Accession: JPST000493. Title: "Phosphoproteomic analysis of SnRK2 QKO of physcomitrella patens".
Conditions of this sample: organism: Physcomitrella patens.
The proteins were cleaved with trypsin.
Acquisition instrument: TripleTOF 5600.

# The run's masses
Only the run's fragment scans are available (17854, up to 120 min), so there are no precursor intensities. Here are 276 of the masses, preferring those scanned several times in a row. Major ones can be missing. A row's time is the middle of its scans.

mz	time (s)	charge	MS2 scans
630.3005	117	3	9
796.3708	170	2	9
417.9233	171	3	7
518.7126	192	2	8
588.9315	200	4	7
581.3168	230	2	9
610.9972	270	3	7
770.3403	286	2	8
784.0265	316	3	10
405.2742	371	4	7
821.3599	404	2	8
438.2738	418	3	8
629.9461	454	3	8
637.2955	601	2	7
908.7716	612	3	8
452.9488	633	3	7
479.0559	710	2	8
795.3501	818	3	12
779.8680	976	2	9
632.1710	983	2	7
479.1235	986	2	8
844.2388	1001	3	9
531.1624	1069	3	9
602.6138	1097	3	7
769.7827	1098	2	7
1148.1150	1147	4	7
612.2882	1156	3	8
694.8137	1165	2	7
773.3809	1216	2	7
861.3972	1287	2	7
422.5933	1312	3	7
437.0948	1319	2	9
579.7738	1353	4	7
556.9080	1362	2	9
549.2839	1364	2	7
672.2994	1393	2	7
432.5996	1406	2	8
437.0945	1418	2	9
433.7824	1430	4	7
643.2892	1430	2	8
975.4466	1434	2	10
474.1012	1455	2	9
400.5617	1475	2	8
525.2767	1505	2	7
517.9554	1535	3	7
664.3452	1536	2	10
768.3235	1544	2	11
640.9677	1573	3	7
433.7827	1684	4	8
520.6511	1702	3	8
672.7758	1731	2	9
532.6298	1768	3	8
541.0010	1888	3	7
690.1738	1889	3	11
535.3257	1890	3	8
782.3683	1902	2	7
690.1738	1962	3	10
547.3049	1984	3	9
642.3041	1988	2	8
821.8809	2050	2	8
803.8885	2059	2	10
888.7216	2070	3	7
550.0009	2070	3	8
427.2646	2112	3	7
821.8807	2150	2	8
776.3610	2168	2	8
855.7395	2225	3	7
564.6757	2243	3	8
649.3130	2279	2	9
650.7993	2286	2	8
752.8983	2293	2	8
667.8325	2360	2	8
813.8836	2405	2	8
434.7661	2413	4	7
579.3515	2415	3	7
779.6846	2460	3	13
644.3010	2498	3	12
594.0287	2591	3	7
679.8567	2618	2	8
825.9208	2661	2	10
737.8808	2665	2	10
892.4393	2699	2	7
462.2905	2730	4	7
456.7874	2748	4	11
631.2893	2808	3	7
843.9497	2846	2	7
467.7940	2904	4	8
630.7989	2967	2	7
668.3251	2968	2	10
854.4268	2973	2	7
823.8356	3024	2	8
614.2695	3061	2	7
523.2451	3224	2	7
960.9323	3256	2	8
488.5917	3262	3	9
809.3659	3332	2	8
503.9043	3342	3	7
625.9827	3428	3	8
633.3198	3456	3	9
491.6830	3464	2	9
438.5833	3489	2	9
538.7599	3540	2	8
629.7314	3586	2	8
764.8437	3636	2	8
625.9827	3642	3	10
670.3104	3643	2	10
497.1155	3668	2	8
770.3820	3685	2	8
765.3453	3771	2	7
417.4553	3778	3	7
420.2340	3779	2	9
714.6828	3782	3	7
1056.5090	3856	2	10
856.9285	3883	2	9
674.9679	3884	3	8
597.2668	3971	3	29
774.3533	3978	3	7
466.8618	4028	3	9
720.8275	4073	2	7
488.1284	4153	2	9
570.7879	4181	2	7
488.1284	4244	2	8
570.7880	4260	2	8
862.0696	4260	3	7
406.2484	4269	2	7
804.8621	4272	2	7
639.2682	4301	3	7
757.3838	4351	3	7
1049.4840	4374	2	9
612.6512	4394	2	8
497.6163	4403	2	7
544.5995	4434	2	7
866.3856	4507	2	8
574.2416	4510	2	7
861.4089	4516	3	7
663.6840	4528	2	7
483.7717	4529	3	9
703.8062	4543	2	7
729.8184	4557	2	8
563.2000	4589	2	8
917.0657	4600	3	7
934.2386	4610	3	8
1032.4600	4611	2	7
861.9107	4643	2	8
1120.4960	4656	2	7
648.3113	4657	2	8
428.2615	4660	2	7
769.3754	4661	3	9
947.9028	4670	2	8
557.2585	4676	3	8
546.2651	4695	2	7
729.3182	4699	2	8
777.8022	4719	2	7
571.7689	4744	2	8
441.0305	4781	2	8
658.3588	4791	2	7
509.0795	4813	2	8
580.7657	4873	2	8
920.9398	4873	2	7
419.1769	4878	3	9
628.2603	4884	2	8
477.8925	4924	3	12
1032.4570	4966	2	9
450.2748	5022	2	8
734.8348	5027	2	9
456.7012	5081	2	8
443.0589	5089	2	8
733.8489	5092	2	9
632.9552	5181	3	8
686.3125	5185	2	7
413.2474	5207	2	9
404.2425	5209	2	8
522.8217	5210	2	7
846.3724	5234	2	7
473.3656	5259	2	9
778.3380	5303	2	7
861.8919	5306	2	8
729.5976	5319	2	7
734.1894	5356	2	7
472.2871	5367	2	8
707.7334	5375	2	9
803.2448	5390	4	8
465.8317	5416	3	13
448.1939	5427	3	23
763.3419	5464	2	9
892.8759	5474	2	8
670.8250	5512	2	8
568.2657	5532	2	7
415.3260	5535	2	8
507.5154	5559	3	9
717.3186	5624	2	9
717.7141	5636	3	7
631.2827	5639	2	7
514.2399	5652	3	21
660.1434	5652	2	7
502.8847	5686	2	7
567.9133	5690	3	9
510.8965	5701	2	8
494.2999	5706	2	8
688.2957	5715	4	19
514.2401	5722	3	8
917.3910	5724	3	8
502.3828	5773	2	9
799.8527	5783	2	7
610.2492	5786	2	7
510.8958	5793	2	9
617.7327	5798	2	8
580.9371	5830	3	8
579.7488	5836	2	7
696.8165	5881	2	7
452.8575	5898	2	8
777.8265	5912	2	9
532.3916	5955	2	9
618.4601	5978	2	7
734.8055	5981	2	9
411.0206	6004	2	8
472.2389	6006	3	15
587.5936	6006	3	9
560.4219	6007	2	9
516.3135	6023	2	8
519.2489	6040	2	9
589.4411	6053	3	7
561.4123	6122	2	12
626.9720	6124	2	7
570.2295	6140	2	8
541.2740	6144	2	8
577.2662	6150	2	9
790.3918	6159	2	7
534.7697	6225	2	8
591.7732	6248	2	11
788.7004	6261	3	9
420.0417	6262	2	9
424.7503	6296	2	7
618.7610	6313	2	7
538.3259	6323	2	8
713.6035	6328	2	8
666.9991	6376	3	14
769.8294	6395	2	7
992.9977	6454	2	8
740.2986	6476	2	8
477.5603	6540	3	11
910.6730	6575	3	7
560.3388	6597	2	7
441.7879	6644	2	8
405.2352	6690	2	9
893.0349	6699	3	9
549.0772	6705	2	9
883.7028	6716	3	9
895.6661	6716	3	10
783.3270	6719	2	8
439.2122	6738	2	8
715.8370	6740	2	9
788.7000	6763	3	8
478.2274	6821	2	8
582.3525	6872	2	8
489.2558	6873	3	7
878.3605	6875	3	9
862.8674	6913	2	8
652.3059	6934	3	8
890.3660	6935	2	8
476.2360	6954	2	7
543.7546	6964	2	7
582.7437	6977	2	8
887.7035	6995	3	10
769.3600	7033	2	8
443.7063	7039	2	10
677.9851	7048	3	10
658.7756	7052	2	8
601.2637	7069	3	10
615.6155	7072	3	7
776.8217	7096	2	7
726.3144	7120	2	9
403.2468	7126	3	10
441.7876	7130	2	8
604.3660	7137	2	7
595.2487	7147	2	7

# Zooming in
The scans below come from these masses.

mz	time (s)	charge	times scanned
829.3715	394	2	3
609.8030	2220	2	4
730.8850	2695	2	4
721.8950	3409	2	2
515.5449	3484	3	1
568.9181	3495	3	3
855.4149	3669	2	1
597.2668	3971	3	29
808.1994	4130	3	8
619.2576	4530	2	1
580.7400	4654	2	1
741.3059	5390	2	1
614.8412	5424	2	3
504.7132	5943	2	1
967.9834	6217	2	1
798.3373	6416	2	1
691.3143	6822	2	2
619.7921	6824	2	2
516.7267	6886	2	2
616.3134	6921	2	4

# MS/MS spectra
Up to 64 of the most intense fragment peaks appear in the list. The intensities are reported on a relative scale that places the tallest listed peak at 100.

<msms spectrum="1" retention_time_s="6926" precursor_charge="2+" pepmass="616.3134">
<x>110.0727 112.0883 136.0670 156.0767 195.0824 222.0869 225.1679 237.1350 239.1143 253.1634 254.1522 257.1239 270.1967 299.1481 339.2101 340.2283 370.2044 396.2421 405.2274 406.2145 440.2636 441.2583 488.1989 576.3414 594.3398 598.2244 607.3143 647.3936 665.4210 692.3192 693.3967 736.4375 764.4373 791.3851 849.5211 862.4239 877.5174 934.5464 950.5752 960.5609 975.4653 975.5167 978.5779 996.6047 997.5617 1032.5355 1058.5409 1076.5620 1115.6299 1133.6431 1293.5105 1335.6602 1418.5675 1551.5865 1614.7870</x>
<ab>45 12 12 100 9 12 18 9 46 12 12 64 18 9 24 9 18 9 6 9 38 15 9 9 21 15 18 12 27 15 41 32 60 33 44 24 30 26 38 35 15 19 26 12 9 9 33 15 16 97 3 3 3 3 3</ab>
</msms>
Ions assigned:
156.0767 → y1 +H
257.1239 → y2 +T
370.2044 → y3 +L
270.1967 → b2 +RL
692.3192 → b6
791.3851 → b7 +V
862.4239 → b8 +A
975.5167 → b9 +L
1076.5620 → b10 +T
239.1143 → y2-H2O
253.1634 → b2-NH3
339.2101 → b3-H2O
440.2636 → b4-H3PO4
594.3398 → b6-H3PO4
693.3967 → b7-H3PO4
764.4373 → b8-H3PO4
877.5174 → b9-H3PO4
978.5779 → b10-H3PO4
1058.5409 → b10-H2O
607.3143 → p-H2O++
254.1522 → internal-PGV
110.0727 → immonium H
112.0883 → immonium R-NH3
Leading candidate: RLST[Phospho]PGVALTH
Confidence: 0.50
Other candidates: RLS[Phospho]TPGVALTH, 0.45
The peaks do not settle the modification site.

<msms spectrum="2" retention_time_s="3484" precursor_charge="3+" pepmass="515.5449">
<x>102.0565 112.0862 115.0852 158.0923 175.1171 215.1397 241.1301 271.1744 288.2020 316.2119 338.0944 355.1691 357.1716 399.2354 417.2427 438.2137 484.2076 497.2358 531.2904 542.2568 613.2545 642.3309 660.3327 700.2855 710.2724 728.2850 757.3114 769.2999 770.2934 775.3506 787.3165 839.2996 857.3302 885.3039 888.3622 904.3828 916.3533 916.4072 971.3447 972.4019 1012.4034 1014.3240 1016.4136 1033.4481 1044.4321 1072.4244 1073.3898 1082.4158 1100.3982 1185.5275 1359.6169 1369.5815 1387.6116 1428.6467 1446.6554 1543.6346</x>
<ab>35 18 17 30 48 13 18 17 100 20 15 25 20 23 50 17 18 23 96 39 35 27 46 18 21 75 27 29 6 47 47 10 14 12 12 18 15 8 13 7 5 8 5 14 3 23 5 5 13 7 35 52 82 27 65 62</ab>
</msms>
Ions assigned:
175.1171 → y1 +R
288.2020 → y2 +L
417.2427 → y3 +E
531.2904 → y4 +N
660.3327 → y5 +E
775.3506 → y6 +D
904.3828 → y7 +E
1033.4481 → y8 +E
885.3039 → b7
1014.3240 → b8 +E
158.0923 → y1-NH3
271.1744 → y2-NH3
399.2354 → y3-H2O
642.3309 → y5-H2O
1016.4136 → y8-NH3
1359.6169 → y11-H2O
787.3165 → b7-H3PO4
916.3533 → b8-H3PO4
112.0862 → immonium R-NH3
Leading candidate: S[Phospho]STREEDENELR
Confidence: 0.70
Other candidates: SS[Phospho]TREEDENELR, 0.20; SST[Phospho]REEDENELR, 0.05
The peaks do not settle the modification site.

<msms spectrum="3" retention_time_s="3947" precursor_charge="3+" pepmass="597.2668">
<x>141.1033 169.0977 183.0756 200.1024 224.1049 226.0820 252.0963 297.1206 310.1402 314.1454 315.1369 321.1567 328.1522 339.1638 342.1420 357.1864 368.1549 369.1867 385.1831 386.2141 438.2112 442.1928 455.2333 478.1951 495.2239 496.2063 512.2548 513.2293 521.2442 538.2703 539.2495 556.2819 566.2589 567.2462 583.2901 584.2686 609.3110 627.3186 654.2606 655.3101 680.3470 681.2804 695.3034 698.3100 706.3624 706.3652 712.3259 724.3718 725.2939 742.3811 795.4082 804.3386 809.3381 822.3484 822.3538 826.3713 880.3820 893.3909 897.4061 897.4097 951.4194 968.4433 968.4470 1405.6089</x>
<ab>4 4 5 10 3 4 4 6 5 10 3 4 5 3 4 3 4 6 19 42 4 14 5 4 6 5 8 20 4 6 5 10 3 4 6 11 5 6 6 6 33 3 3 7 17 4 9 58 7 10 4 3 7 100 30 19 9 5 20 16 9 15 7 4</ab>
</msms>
Ions assigned:
386.2141 → y4
654.2606 → y6 +TS[Phospho]
725.2939 → y7 +A
822.3484 → y8 +P
893.3909 → y9 +A
1405.6089 → y14
200.1024 → b2 +AQ
314.1454 → b3 +N
385.1831 → b4 +A
712.3259 → b7 +PTE
826.3713 → b8 +N
897.4061 → b9 +A
968.4433 → b10 +A
369.1867 → y4-NH3
455.2333 → y5-H3PO4
556.2819 → y6-H3PO4
627.3186 → y7-H3PO4
724.3718 → y8-H3PO4
804.3386 → y8-H2O
795.4082 → y9-H3PO4
183.0756 → b2-NH3
297.1206 → b3-NH3
368.1549 → b4-NH3
566.2589 → b6-NH3
695.3034 → b7-NH3
809.3381 → b8-NH3
880.3820 → b9-NH3
951.4194 → b10-NH3
357.1864 → a4
141.1033 → internal-AP-CO
169.0977 → internal-AP
310.1402 → internal-PTE-H2O
328.1522 → internal-PTE
442.1928 → internal-PTEN
513.2293 → internal-PTENA
584.2686 → internal-PTENAA
Leading candidate: AQNAPTENAAPATS[Phospho]PGGR
Confidence: 0.98

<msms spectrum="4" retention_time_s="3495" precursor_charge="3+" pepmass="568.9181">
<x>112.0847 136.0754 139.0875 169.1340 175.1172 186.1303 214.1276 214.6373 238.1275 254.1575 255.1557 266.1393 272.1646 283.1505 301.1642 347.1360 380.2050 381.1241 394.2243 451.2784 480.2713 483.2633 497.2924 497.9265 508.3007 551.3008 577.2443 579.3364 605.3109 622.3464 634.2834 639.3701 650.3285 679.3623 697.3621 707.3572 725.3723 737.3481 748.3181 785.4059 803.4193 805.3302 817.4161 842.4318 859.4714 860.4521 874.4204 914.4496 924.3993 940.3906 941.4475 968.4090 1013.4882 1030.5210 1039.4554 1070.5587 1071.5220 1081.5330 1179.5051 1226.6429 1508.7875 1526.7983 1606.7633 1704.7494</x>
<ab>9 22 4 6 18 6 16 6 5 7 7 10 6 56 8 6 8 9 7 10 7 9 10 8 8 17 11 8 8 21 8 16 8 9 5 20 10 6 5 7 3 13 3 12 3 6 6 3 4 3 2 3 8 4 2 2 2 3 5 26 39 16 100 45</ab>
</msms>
Ions assigned:
175.1172 → y1 +R
214.6373 → y3++ +PR
737.3481 → y6 +AAS[Phospho]
214.1276 → b2 +RG
381.1241 → b3 +S[Phospho]
577.2443 → b5 +PV
634.2834 → b6 +G
748.3181 → b7 +N
805.3302 → b8 +G
968.4090 → b9 +Y
1039.4554 → b10 +A
497.2924 → y4-H3PO4
639.3701 → y6-H3PO4
940.3906 → y8-NH3
1030.5210 → y10-H3PO4
1226.6429 → y12-H3PO4
283.1505 → b3-H3PO4
380.2050 → b4-H3PO4
650.3285 → b7-H3PO4
707.3572 → b8-H3PO4
941.4475 → b10-H3PO4
1179.5051 → b12-H3PO4
186.1303 → a2
112.0847 → immonium R-NH3
136.0754 → immonium Y
Leading candidate: RGS[Phospho]PVGNGYAAS[Phospho]PRR
Confidence: 0.99

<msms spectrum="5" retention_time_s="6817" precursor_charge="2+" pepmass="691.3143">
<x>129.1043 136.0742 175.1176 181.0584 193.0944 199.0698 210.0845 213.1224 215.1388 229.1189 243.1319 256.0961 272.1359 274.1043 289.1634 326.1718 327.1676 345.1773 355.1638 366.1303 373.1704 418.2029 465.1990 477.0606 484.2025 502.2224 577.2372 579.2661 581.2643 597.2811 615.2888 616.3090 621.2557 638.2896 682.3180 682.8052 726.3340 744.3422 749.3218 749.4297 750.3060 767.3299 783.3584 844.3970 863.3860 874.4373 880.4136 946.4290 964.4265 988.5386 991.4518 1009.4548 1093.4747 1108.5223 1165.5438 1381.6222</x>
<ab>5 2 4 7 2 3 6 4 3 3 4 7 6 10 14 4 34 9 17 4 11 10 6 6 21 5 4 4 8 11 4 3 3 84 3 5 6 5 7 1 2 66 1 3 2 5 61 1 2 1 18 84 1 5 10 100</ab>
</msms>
Ions assigned:
175.1176 → y1 +R
289.1634 → y2 +N
418.2029 → y3 +E
581.2643 → y4 +Y
638.2896 → y5 +G
767.3299 → y6 +E
880.4136 → y7 +L
1009.4548 → y8 +E
1108.5223 → y9 +V
1165.5438 → y10 +G
274.1043 → b3 +ESG
373.1704 → b4 +V
502.2224 → b5 +E
615.2888 → b6 +L
744.3422 → b7 +E
964.4265 → b9 +GY
1093.4747 → b10 +E
272.1359 → y2-NH3
621.2557 → y5-NH3
749.3218 → y6-H2O
750.3060 → y6-NH3
863.3860 → y7-NH3
991.4518 → y8-H2O
199.0698 → b2-H2O
256.0961 → b3-H2O
355.1638 → b4-H2O
484.2025 → b5-H2O
597.2811 → b6-H2O
726.3340 → b7-H2O
783.3584 → b8-H2O
946.4290 → b9-H2O
345.1773 → a4
682.3180 → p-H2O++
682.8052 → p-NH3++
1381.6222 → p
215.1388 → internal-EL-CO
229.1189 → internal-VE
243.1319 → internal-EL
136.0742 → immonium Y
Leading candidate: ESGVELEGYENR
Confidence: 0.99

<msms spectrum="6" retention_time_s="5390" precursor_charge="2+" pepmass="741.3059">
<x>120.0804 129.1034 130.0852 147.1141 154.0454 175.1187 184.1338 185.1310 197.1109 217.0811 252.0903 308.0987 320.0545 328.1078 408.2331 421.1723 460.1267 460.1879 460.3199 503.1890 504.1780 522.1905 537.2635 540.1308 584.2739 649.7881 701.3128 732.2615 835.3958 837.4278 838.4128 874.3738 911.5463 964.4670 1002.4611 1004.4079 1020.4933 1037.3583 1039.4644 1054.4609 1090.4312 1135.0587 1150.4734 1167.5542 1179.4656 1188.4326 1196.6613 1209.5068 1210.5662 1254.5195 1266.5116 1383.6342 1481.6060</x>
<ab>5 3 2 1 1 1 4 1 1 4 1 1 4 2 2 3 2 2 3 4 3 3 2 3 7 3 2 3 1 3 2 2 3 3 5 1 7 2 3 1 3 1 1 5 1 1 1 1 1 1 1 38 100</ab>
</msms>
Ions assigned:
147.1141 → y1 +K
537.2635 → y4 +ENF
837.4278 → y7 +GRS
1004.4079 → y8 +S[Phospho]
217.0811 → b2 +SE
421.1723 → b4 +FG
1188.4326 → b11
129.1034 → y1-H2O
130.0852 → y1-NH3
1020.4933 → y10-H3PO4
1167.5542 → y11-H3PO4
584.2739 → y11-H3PO4++
460.1879 → b5-H2O
1481.6060 → p
120.0804 → immonium F
Leading candidate: SEFGGS[Phospho]GRSENFK
Confidence: 0.80
Other candidates: SEFGGSGRS[Phospho]ENFK, 0.15
The peaks do not settle the modification site.

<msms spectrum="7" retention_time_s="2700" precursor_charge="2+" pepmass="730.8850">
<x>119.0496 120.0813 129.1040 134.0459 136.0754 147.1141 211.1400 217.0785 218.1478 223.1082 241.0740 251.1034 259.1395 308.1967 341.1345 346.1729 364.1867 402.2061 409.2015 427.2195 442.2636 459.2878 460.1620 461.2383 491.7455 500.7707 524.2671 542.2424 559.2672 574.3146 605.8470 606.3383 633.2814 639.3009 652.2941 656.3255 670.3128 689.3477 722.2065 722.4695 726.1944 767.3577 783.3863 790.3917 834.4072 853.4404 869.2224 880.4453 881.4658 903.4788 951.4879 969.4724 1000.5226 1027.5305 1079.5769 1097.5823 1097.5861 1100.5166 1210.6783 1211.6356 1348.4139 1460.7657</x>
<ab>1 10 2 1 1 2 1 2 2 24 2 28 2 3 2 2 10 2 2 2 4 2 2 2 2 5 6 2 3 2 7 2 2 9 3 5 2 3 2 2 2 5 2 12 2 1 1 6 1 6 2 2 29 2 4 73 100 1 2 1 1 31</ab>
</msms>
Ions assigned:
147.1141 → y1 +K
218.1478 → y2 +A
459.2878 → y4 +QI
574.3146 → y5 +D
689.3477 → y6 +D
790.3917 → y7 +T
903.4788 → y8 +L
1000.5226 → y9 +P
500.7707 → y9++
1097.5823 → y10 +P
1210.6783 → y11 +L
605.8470 → y11++
251.1034 → b2 +SY
364.1867 → b3 +L
461.2383 → b4 +P
129.1040 → y1-H2O
442.2636 → y4-NH3
1079.5769 → y10-H2O
346.1729 → b3-H2O
223.1082 → a2
1460.7657 → p
308.1967 → internal-LPP
427.2195 → internal-PLTD
542.2424 → internal-PLTDD
639.3009 → internal-PPLTDD
136.0754 → immonium Y
Leading candidate: SYLPPLTDDQIAK
Confidence: 0.99

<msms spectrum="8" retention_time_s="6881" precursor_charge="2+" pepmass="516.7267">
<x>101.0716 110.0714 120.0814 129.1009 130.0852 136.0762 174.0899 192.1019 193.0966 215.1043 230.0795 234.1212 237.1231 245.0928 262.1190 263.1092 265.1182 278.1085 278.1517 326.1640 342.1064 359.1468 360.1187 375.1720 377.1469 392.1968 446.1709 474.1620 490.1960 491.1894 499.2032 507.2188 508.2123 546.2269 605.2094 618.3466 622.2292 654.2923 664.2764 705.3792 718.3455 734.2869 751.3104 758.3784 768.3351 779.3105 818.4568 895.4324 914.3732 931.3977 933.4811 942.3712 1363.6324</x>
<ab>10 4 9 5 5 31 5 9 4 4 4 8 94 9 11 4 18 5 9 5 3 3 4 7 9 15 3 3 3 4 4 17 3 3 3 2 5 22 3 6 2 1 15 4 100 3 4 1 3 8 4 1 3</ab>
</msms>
Ions assigned:
278.1517 → y2 +MK
392.1968 → y3 +N
507.2188 → y4 +D
654.2923 → y5 +F
768.3351 → y6 +N
931.3977 → y7 +Y
265.1182 → b2 +TY
129.1009 → y1-H2O
130.0852 → y1-NH3
375.1720 → y3-NH3
490.1960 → y4-NH3
751.3104 → y6-NH3
914.3732 → y7-NH3
237.1231 → a2
508.2123 → p-NH3++
262.1190 → internal-NF
377.1469 → internal-NFD
491.1894 → internal-NFDN
120.0814 → immonium F
136.0762 → immonium Y
Leading candidate: TYNFDNMK
Confidence: 0.99

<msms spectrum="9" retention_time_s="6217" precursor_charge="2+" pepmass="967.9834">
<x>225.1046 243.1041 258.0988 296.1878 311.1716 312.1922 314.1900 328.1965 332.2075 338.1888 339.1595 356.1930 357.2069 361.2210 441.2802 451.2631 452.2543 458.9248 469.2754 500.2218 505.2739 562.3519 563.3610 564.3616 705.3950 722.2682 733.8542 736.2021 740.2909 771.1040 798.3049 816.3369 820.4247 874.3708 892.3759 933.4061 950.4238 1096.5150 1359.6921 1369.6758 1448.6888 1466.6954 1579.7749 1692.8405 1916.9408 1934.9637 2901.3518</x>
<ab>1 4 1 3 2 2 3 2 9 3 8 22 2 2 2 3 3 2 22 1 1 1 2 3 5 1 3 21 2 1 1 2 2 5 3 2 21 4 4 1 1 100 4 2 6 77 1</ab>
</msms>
Ions assigned:
361.2210 → y3 +VSR
505.2739 → y5 +GS
705.3950 → y7 +TV
820.4247 → y8 +D
1096.5150 → y10 +EF
1466.6954 → y13 +PC[Carbamidomethyl]I
733.8542 → y13++
1579.7749 → y14 +I
1692.8405 → y15 +L
243.1041 → b2 +QN
356.1930 → b3 +L
469.2754 → b4 +I
1448.6888 → y13-H2O
338.1888 → b3-H2O
451.2631 → b4-H2O
452.2543 → b4-NH3
328.1965 → a3
441.2802 → a4
1934.9637 → p
Leading candidate: QNLIPC[Carbamidomethyl]IEFDTVGSVSR
Confidence: 0.99

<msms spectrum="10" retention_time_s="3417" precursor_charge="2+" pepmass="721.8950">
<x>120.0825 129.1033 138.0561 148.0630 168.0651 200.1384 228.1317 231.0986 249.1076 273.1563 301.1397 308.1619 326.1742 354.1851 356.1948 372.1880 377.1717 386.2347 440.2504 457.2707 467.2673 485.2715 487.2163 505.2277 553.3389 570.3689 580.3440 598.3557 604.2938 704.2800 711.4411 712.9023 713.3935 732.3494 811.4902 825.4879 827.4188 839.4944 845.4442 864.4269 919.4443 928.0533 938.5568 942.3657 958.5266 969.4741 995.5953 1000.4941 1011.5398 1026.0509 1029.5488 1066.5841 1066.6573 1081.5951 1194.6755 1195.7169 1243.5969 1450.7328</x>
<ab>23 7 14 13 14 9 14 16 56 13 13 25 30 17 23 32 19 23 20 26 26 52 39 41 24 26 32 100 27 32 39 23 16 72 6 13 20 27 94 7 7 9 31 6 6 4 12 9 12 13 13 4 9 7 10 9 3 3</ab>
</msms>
Ions assigned:
148.0630 → y1 +E
249.1076 → y2 +T
377.1717 → y3 +Q
505.2277 → y5 +GA
604.2938 → y6 +V
732.3494 → y7 +Q
845.4442 → y8 +I
958.5266 → y9 +I
1029.5488 → y10 +A
485.2715 → b6
598.3557 → b7 +I
711.4411 → b8 +I
839.4944 → b9 +Q
938.5568 → b10 +V
995.5953 → b11 +G
1194.6755 → b13 +AQ
231.0986 → y2-H2O
487.2163 → y5-H2O
827.4188 → y8-H2O
1011.5398 → y10-H2O
467.2673 → b6-H2O
580.3440 → b7-H2O
712.9023 → p-H2O++
713.3935 → p-NH3++
356.1948 → internal-QVGA
Leading candidate: LSGGVAIIQVGAQTE
Confidence: 0.99

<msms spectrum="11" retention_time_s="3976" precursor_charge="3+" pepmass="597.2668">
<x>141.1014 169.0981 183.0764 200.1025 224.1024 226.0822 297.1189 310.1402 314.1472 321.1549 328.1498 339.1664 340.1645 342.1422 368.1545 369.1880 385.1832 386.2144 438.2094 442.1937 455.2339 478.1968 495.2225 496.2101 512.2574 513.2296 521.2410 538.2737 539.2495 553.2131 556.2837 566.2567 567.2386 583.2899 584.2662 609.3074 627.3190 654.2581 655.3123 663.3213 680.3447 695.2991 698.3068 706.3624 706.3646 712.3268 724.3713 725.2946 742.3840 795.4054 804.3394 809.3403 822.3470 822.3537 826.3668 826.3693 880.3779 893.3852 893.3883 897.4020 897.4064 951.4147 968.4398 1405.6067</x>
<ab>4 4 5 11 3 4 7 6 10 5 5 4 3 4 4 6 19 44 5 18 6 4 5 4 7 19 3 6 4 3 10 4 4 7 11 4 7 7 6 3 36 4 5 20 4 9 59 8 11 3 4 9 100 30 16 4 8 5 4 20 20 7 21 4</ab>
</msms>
Same precursor as scan 3 and at about the same time. The peaks in common include scan 3's b9, b10, y4, y6, y7, y8, y9 and y14.
Ions assigned:
386.2144 → y4
553.2131 → y5 +S[Phospho]
654.2581 → y6 +T
725.2946 → y7 +A
822.3537 → y8 +P
893.3883 → y9 +A
1405.6067 → y14
200.1025 → b2 +AQ
314.1472 → b3 +N
385.1832 → b4 +A
583.2899 → b6 +PT
712.3268 → b7 +E
826.3693 → b8 +N
897.4064 → b9 +A
968.4398 → b10 +A
369.1880 → y4-NH3
455.2339 → y5-H3PO4
556.2837 → y6-H3PO4
627.3190 → y7-H3PO4
724.3713 → y8-H3PO4
804.3394 → y8-H2O
795.4054 → y9-H3PO4
183.0764 → b2-NH3
297.1189 → b3-NH3
368.1545 → b4-NH3
566.2567 → b6-NH3
695.2991 → b7-NH3
809.3403 → b8-NH3
880.3779 → b9-NH3
951.4147 → b10-NH3
141.1014 → internal-AP-CO
169.0981 → internal-AP
310.1402 → internal-PTE-H2O
328.1498 → internal-PTE
442.1937 → internal-PTEN
513.2296 → internal-PTENA
584.2662 → internal-PTENAA
Leading candidate: AQNAPTENAAPATS[Phospho]PGGR
Confidence: 0.99

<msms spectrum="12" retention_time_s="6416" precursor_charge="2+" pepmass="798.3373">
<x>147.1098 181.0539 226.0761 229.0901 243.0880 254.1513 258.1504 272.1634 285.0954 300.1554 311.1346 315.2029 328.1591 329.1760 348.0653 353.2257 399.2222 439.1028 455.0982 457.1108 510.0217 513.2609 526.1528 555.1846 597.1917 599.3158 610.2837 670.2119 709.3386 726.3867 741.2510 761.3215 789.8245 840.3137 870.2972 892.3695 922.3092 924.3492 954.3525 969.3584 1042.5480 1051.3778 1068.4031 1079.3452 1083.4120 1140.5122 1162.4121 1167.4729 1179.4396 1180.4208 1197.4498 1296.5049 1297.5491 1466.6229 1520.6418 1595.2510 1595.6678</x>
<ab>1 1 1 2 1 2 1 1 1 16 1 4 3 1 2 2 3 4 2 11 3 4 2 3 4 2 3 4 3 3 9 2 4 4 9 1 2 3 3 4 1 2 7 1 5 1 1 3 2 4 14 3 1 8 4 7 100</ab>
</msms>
Ions assigned:
870.2972 → y5
969.3584 → y6 +V
1083.4120 → y7 +N
1197.4498 → y8 +N
1296.5049 → y9 +V
300.1554 → b3 +ADL
399.2222 → b4 +V
513.2609 → b5 +N
726.3867 → b7 +NV
1179.4396 → y8-H2O
1180.4208 → y8-NH3
610.2837 → b6-NH3
709.3386 → b7-NH3
272.1634 → a3
789.8245 → p-NH3++
1595.6678 → p
328.1591 → internal-VNN
Leading candidate: ADLVNNVADC[Glutathione]EK
Confidence: 0.40

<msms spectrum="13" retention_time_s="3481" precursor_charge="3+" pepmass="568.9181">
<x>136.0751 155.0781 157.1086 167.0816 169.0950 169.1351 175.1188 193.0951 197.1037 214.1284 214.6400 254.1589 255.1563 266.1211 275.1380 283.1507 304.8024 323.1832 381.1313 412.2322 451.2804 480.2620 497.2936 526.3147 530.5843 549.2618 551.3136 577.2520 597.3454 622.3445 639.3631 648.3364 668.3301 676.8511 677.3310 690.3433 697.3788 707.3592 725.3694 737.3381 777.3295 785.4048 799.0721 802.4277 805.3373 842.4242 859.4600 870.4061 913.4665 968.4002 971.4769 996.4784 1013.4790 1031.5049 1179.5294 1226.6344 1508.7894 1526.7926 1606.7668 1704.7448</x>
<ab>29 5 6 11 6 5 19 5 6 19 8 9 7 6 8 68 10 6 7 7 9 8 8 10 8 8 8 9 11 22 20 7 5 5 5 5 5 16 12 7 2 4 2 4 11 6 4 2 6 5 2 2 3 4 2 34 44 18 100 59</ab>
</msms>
The same precursor as scan 4 and at about the same time. Shared peaks include that scan's b2, b3, b5, b8, b9, y1, y3++ and y6.
Ions assigned:
175.1188 → y1 +R
214.6400 → y3++ +PR
737.3381 → y6 +AAS[Phospho]
214.1284 → b2 +RG
381.1313 → b3 +S[Phospho]
577.2520 → b5 +PV
805.3373 → b8 +GNG
968.4002 → b9 +Y
157.1086 → y1-H2O
497.2936 → y4-H3PO4
639.3631 → y6-H3PO4
802.4277 → y7-H3PO4
859.4600 → y8-H3PO4
1226.6344 → y12-H3PO4
197.1037 → b2-NH3
283.1507 → b3-H3PO4
707.3592 → b8-H3PO4
870.4061 → b9-H3PO4
1704.7448 → p
136.0751 → immonium Y
Leading candidate: RGS[Phospho]PVGNGYAAS[Phospho]PRR
Confidence: 0.99

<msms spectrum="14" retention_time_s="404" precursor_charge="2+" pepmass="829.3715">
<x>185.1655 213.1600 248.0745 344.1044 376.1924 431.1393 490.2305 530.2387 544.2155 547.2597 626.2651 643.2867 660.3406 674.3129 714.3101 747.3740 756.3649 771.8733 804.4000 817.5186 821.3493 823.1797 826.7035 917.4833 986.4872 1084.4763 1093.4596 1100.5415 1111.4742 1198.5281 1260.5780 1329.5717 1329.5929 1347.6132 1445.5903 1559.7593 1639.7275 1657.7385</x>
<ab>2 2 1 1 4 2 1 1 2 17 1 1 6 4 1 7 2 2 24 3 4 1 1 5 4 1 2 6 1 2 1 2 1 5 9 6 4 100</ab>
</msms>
Ions assigned:
376.1924 → y4
490.2305 → y5 +N
547.2597 → y6 +G
660.3406 → y7 +I
747.3740 → y8 +S
804.4000 → y9 +G
917.4833 → y10 +L
1084.4763 → y11 +S[Phospho]
1198.5281 → y12 +N
1445.5903 → y14 +SC[Carbamidomethyl]
213.1600 → b2 +LV
1111.4742 → b10
530.2387 → y6-NH3
986.4872 → y11-H3PO4
1100.5415 → y12-H3PO4
1260.5780 → y13-H3PO4
1347.6132 → y14-H3PO4
674.3129 → y14-H3PO4++
643.2867 → b6-H3PO4
756.3649 → b7-H3PO4
1093.4596 → b10-H2O
185.1655 → a2
1657.7385 → p
Leading candidate: LVSC[Carbamidomethyl]NS[Phospho]LGSIGNGGSR
Confidence: 0.99

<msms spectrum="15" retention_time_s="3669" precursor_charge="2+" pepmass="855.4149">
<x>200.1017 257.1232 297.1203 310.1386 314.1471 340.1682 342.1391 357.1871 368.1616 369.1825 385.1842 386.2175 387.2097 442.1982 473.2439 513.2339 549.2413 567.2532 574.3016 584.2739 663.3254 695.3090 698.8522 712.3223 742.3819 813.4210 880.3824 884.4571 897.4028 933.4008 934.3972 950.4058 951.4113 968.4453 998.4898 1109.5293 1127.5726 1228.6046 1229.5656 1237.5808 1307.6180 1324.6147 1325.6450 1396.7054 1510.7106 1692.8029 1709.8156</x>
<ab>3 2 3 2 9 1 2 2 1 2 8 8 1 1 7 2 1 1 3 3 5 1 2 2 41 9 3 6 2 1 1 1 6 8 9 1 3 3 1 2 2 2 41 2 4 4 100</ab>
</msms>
Relative to scan 3, this peptide measures about 79.96 Da lighter. Recurring here: that scan's b2, b3, b4, b7, b9, b10 and y4. Moved by the same mass: scan 3's y6 to 574.3016, y8 to 742.3819, y9 to 813.4210, y14 to 1325.6450.
Ions assigned:
386.2175 → y4
473.2439 → y5 +S
574.3016 → y6 +T
742.3819 → y8 +PA
813.4210 → y9 +A
884.4571 → y10 +A
998.4898 → y11 +N
1228.6046 → y13 +TE
1325.6450 → y14 +P
663.3254 → y14++
1396.7054 → y15 +A
698.8522 → y15++
1510.7106 → y16 +N
200.1017 → b2 +AQ
314.1471 → b3 +N
385.1842 → b4 +A
712.3223 → b7 +PTE
897.4028 → b9 +NA
968.4453 → b10 +A
1237.5808 → b13 +PAT
1324.6147 → b14 +S
369.1825 → y4-NH3
1109.5293 → y12-H2O
1307.6180 → y14-H2O
297.1203 → b3-NH3
368.1616 → b4-NH3
695.3090 → b7-NH3
880.3824 → b9-NH3
951.4113 → b10-NH3
357.1871 → a4
1709.8156 → p
257.1232 → internal-NAA
513.2339 → internal-PTENA
Leading candidate: AQNAPTENAAPATSPGGR
Confidence: 0.99

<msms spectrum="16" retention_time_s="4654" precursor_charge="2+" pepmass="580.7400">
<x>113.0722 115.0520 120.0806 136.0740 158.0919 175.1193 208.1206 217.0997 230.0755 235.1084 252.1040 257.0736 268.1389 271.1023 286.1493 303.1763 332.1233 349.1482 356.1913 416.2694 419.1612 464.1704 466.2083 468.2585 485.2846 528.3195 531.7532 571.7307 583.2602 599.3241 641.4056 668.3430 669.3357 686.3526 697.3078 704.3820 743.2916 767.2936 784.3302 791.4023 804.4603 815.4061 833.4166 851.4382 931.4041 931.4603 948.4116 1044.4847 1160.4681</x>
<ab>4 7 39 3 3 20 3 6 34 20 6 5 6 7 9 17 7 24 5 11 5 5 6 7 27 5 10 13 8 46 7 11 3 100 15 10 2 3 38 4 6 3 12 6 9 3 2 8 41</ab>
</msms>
Ions assigned:
175.1193 → y1 +R
303.1763 → y2 +Q
416.2694 → y3 +I
583.2602 → y4 +S[Phospho]
697.3078 → y5 +N
349.1482 → y5++
784.3302 → y6 +S
931.4041 → y7 +F
466.2083 → y7++
115.0520 → b2 +GG
230.0755 → b3 +D
464.1704 → b5 +FS
158.0919 → y1-NH3
286.1493 → y2-NH3
485.2846 → y4-H3PO4
599.3241 → y5-H3PO4
686.3526 → y6-H3PO4
767.2936 → y6-NH3
833.4166 → y7-H3PO4
531.7532 → p-H3PO4++
571.7307 → p-H2O++
1160.4681 → p
235.1084 → internal-FS
120.0806 → immonium F
Leading candidate: GGDFSNS[Phospho]IQR
Confidence: 0.99

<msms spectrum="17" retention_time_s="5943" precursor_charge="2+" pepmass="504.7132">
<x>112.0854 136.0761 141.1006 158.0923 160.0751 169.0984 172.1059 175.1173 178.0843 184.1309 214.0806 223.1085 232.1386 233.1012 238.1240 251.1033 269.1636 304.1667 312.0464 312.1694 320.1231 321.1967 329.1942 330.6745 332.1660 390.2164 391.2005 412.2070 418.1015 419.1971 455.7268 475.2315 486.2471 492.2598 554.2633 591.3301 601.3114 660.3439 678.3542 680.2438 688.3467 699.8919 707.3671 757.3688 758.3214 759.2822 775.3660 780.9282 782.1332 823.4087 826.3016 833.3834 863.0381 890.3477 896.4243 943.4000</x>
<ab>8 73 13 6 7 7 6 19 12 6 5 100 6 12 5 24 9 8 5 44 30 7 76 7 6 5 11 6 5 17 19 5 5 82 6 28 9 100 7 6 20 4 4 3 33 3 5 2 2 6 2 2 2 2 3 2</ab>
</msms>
Ions assigned:
175.1173 → y1 +R
232.1386 → y2 +G
329.1942 → y3 +P
492.2598 → y4 +Y
591.3301 → y5 +V
758.3214 → y6 +S[Phospho]
251.1033 → b2 +SY
418.1015 → b3 +S[Phospho]
680.2438 → b5 +VY
158.0923 → y1-NH3
312.1694 → y3-NH3
475.2315 → y4-NH3
660.3439 → y6-H3PO4
330.6745 → y6-H3PO4++
823.4087 → y7-H3PO4
412.2070 → y7-H3PO4++
320.1231 → b3-H3PO4
419.1971 → b4-H3PO4
759.2822 → b6-H2O
223.1085 → a2
455.7268 → p-H3PO4++
136.0761 → immonium Y
Leading candidate: SYS[Phospho]VYPGR
Confidence: 0.99

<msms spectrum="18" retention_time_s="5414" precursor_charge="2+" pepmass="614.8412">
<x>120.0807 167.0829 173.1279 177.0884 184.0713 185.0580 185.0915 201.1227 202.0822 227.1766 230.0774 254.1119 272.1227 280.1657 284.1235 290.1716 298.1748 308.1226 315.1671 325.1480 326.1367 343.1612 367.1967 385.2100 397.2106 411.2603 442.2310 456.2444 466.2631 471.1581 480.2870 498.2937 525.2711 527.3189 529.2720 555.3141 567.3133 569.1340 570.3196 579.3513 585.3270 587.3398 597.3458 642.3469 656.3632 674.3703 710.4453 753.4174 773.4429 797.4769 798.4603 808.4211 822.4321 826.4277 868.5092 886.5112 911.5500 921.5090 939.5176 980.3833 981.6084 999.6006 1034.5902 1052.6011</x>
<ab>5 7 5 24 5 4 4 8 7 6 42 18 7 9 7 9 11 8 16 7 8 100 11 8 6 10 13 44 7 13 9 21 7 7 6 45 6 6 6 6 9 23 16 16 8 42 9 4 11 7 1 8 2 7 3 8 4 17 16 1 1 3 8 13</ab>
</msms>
Ions assigned:
177.0884 → y2 +SA
290.1716 → y3 +L
587.3398 → y6 +PSI
674.3703 → y7 +S
773.4429 → y8 +V
886.5112 → y9 +I
999.6006 → y10 +I
230.0774 → b2 +ND
343.1612 → b3 +I
456.2444 → b4 +I
555.3141 → b5 +V
642.3469 → b6 +S
826.4277 → b8 +PS
939.5176 → b9 +I
1052.6011 → b10 +L
656.3632 → y7-H2O
868.5092 → y9-H2O
981.6084 → y10-H2O
325.1480 → b3-H2O
326.1367 → b3-NH3
808.4211 → b8-H2O
921.5090 → b9-H2O
1034.5902 → b10-H2O
202.0822 → a2
315.1671 → a3
527.3189 → a5
167.0829 → internal-SP-H2O
173.1279 → internal-SI-CO
185.0915 → internal-SP
201.1227 → internal-SI
227.1766 → internal-II
254.1119 → internal-SPS-H2O
272.1227 → internal-SPS
280.1657 → internal-PSI-H2O
298.1748 → internal-PSI
385.2100 → internal-SPSI
411.2603 → internal-PSIL
498.2937 → internal-PSILS
Leading candidate: NDIIVSPSILSA
Confidence: 0.99

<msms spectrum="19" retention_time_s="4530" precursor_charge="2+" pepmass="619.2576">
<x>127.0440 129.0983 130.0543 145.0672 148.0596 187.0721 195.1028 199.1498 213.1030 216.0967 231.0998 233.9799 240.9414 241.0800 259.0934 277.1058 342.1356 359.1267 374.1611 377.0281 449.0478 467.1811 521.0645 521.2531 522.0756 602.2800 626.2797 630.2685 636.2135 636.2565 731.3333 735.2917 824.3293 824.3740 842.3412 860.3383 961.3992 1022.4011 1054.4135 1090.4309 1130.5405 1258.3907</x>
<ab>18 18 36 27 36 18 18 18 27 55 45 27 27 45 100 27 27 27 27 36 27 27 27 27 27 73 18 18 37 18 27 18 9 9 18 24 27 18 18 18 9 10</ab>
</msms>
Ions assigned:
148.0596 → y1 +E
277.1058 → y2 +E
735.2917 → y6
1022.4011 → y9 +ASE
216.0967 → b3 +SGA
374.1611 → b5 +AS
602.2800 → b7 +EV
731.3333 → b8 +E
961.3992 → b10 +ET
1090.4309 → b11 +E
259.0934 → y2-H2O
842.3412 → b9-H2O
Leading candidate: SGAASEVEETEE
Confidence: 0.99

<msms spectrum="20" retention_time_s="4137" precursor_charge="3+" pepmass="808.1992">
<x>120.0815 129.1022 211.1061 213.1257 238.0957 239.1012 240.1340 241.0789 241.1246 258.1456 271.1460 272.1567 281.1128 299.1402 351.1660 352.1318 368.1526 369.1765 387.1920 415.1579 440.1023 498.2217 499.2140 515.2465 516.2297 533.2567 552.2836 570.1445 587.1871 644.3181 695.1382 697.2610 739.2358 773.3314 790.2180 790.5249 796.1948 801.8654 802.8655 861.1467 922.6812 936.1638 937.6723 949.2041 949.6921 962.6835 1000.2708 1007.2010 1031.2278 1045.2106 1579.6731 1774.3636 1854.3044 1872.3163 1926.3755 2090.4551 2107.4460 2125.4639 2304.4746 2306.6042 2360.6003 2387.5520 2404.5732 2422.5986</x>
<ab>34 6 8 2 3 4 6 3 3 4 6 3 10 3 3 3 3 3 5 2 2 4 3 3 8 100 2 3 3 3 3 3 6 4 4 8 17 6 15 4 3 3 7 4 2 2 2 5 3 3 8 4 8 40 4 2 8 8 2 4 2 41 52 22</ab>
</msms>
Ions assigned: none made
Leading candidate: not identified

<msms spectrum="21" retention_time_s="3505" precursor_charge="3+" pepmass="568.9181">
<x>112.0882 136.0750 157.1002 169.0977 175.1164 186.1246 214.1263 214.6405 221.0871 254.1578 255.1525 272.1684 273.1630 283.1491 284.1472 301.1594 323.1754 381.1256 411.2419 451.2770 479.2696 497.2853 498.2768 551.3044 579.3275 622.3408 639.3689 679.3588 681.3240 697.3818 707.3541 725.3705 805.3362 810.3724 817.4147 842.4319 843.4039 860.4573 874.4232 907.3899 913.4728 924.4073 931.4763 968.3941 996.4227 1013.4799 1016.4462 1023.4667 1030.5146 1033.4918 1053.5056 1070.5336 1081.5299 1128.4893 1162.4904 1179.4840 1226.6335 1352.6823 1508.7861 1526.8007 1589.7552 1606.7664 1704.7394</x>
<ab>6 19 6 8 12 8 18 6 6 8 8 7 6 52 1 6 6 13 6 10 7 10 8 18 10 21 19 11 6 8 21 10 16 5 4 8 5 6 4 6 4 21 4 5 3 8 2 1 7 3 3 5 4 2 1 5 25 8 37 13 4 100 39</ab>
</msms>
The same precursor as scan 4 and at about the same time. The peaks in common include that scan's b2, b3, b8, b9, y1 and y3++.
Ions assigned:
175.1164 → y1 +R
214.6405 → y3++ +PR
1128.4893 → y10
214.1263 → b2 +RG
381.1256 → b3 +S[Phospho]
805.3362 → b8
968.3941 → b9 +Y
411.2419 → y3-NH3
497.2853 → y4-H3PO4
639.3689 → y6-H3PO4
1030.5146 → y10-H3PO4
1226.6335 → y12-H3PO4
283.1491 → b3-H3PO4
479.2696 → b5-H3PO4
707.3541 → b8-H3PO4
1179.4840 → b12-H3PO4
1704.7394 → p
136.0750 → immonium Y
Leading candidate: RGS[Phospho]PVGNGYAAS[Phospho]PRR
Confidence: 0.99

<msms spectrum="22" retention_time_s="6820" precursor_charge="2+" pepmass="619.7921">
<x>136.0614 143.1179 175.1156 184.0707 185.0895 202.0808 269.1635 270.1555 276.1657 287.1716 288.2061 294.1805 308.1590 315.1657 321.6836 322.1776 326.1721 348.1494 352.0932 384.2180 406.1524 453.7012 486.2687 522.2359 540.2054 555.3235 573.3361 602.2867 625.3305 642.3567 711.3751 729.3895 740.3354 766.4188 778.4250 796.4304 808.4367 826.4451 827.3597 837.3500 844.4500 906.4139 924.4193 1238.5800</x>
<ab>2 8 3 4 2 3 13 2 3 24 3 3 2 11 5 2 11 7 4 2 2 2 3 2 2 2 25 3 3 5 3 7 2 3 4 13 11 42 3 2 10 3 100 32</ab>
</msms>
Ions assigned:
175.1156 → y1 +R
288.2061 → y2 +I
573.3361 → y5 +PTS
740.3354 → y6 +S[Phospho]
827.3597 → y7 +S
924.4193 → y8 +P
202.0808 → b3 +GSG
315.1657 → b4 +I
555.3235 → y5-H2O
642.3567 → y6-H3PO4
321.6836 → y6-H3PO4++
729.3895 → y7-H3PO4
826.4451 → y8-H3PO4
906.4139 → y8-H2O
453.7012 → y8-H2O++
184.0707 → b3-H2O
287.1716 → a4
1238.5800 → p
352.0932 → internal-PSS[Phospho]
Leading candidate: GSGIPSS[Phospho]PTSIR
Confidence: 0.99

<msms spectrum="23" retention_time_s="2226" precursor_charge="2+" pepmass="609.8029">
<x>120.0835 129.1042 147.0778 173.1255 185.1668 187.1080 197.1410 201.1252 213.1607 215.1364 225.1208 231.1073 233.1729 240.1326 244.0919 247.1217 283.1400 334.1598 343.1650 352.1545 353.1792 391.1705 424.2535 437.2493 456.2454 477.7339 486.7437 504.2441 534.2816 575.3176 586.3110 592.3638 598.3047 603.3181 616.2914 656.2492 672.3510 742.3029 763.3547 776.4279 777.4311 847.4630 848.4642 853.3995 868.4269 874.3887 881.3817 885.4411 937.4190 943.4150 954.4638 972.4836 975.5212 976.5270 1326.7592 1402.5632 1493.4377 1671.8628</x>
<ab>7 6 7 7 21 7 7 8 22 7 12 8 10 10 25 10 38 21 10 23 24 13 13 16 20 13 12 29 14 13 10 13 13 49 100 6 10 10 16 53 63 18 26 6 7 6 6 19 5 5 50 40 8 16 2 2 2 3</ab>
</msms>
Ions assigned:
334.1598 → y3 +SID
616.2914 → y6 +PGQ
763.3547 → y7 +F
213.1607 → b2 +LV
456.2454 → b4 +DQ
603.3181 → b5 +F
885.4411 → b8 +PGQ
972.4836 → b9 +S
874.3887 → y8-NH3
868.4269 → b8-NH3
954.4638 → b9-H2O
185.1668 → a2
575.3176 → a5
283.1400 → internal-PGQ
120.0835 → immonium F
Leading candidate: LVDQFPGQSID
Confidence: 0.99

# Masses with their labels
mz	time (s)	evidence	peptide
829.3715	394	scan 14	LVSC[Carbamidomethyl]NS[Phospho]LGSIGNGGSR
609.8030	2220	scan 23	LVDQFPGQSID
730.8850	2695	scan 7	SYLPPLTDDQIAK
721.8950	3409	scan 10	LSGGVAIIQVGAQTE
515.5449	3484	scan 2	S[Phospho]STREEDENELR (site uncertain)
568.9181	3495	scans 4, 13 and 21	RGS[Phospho]PVGNGYAAS[Phospho]PRR
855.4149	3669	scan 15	AQNAPTENAAPATSPGGR
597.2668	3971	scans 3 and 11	AQNAPTENAAPATS[Phospho]PGGR
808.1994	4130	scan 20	unlabelled
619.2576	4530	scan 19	SGAASEVEETEE
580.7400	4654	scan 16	GGDFSNS[Phospho]IQR
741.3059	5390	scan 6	SEFGGS[Phospho]GRSENFK (site uncertain)
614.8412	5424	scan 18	NDIIVSPSILSA
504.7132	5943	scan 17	SYS[Phospho]VYPGR
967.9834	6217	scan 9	QNLIPC[Carbamidomethyl]IEFDTVGSVSR
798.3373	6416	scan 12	ADLVNNVADC[Glutathione]EK (only a guess)
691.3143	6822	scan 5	ESGVELEGYENR
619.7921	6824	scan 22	GSGIPSS[Phospho]PTSIR
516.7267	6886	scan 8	TYNFDNMK
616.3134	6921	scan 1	RLST[Phospho]PGVALTH (site uncertain)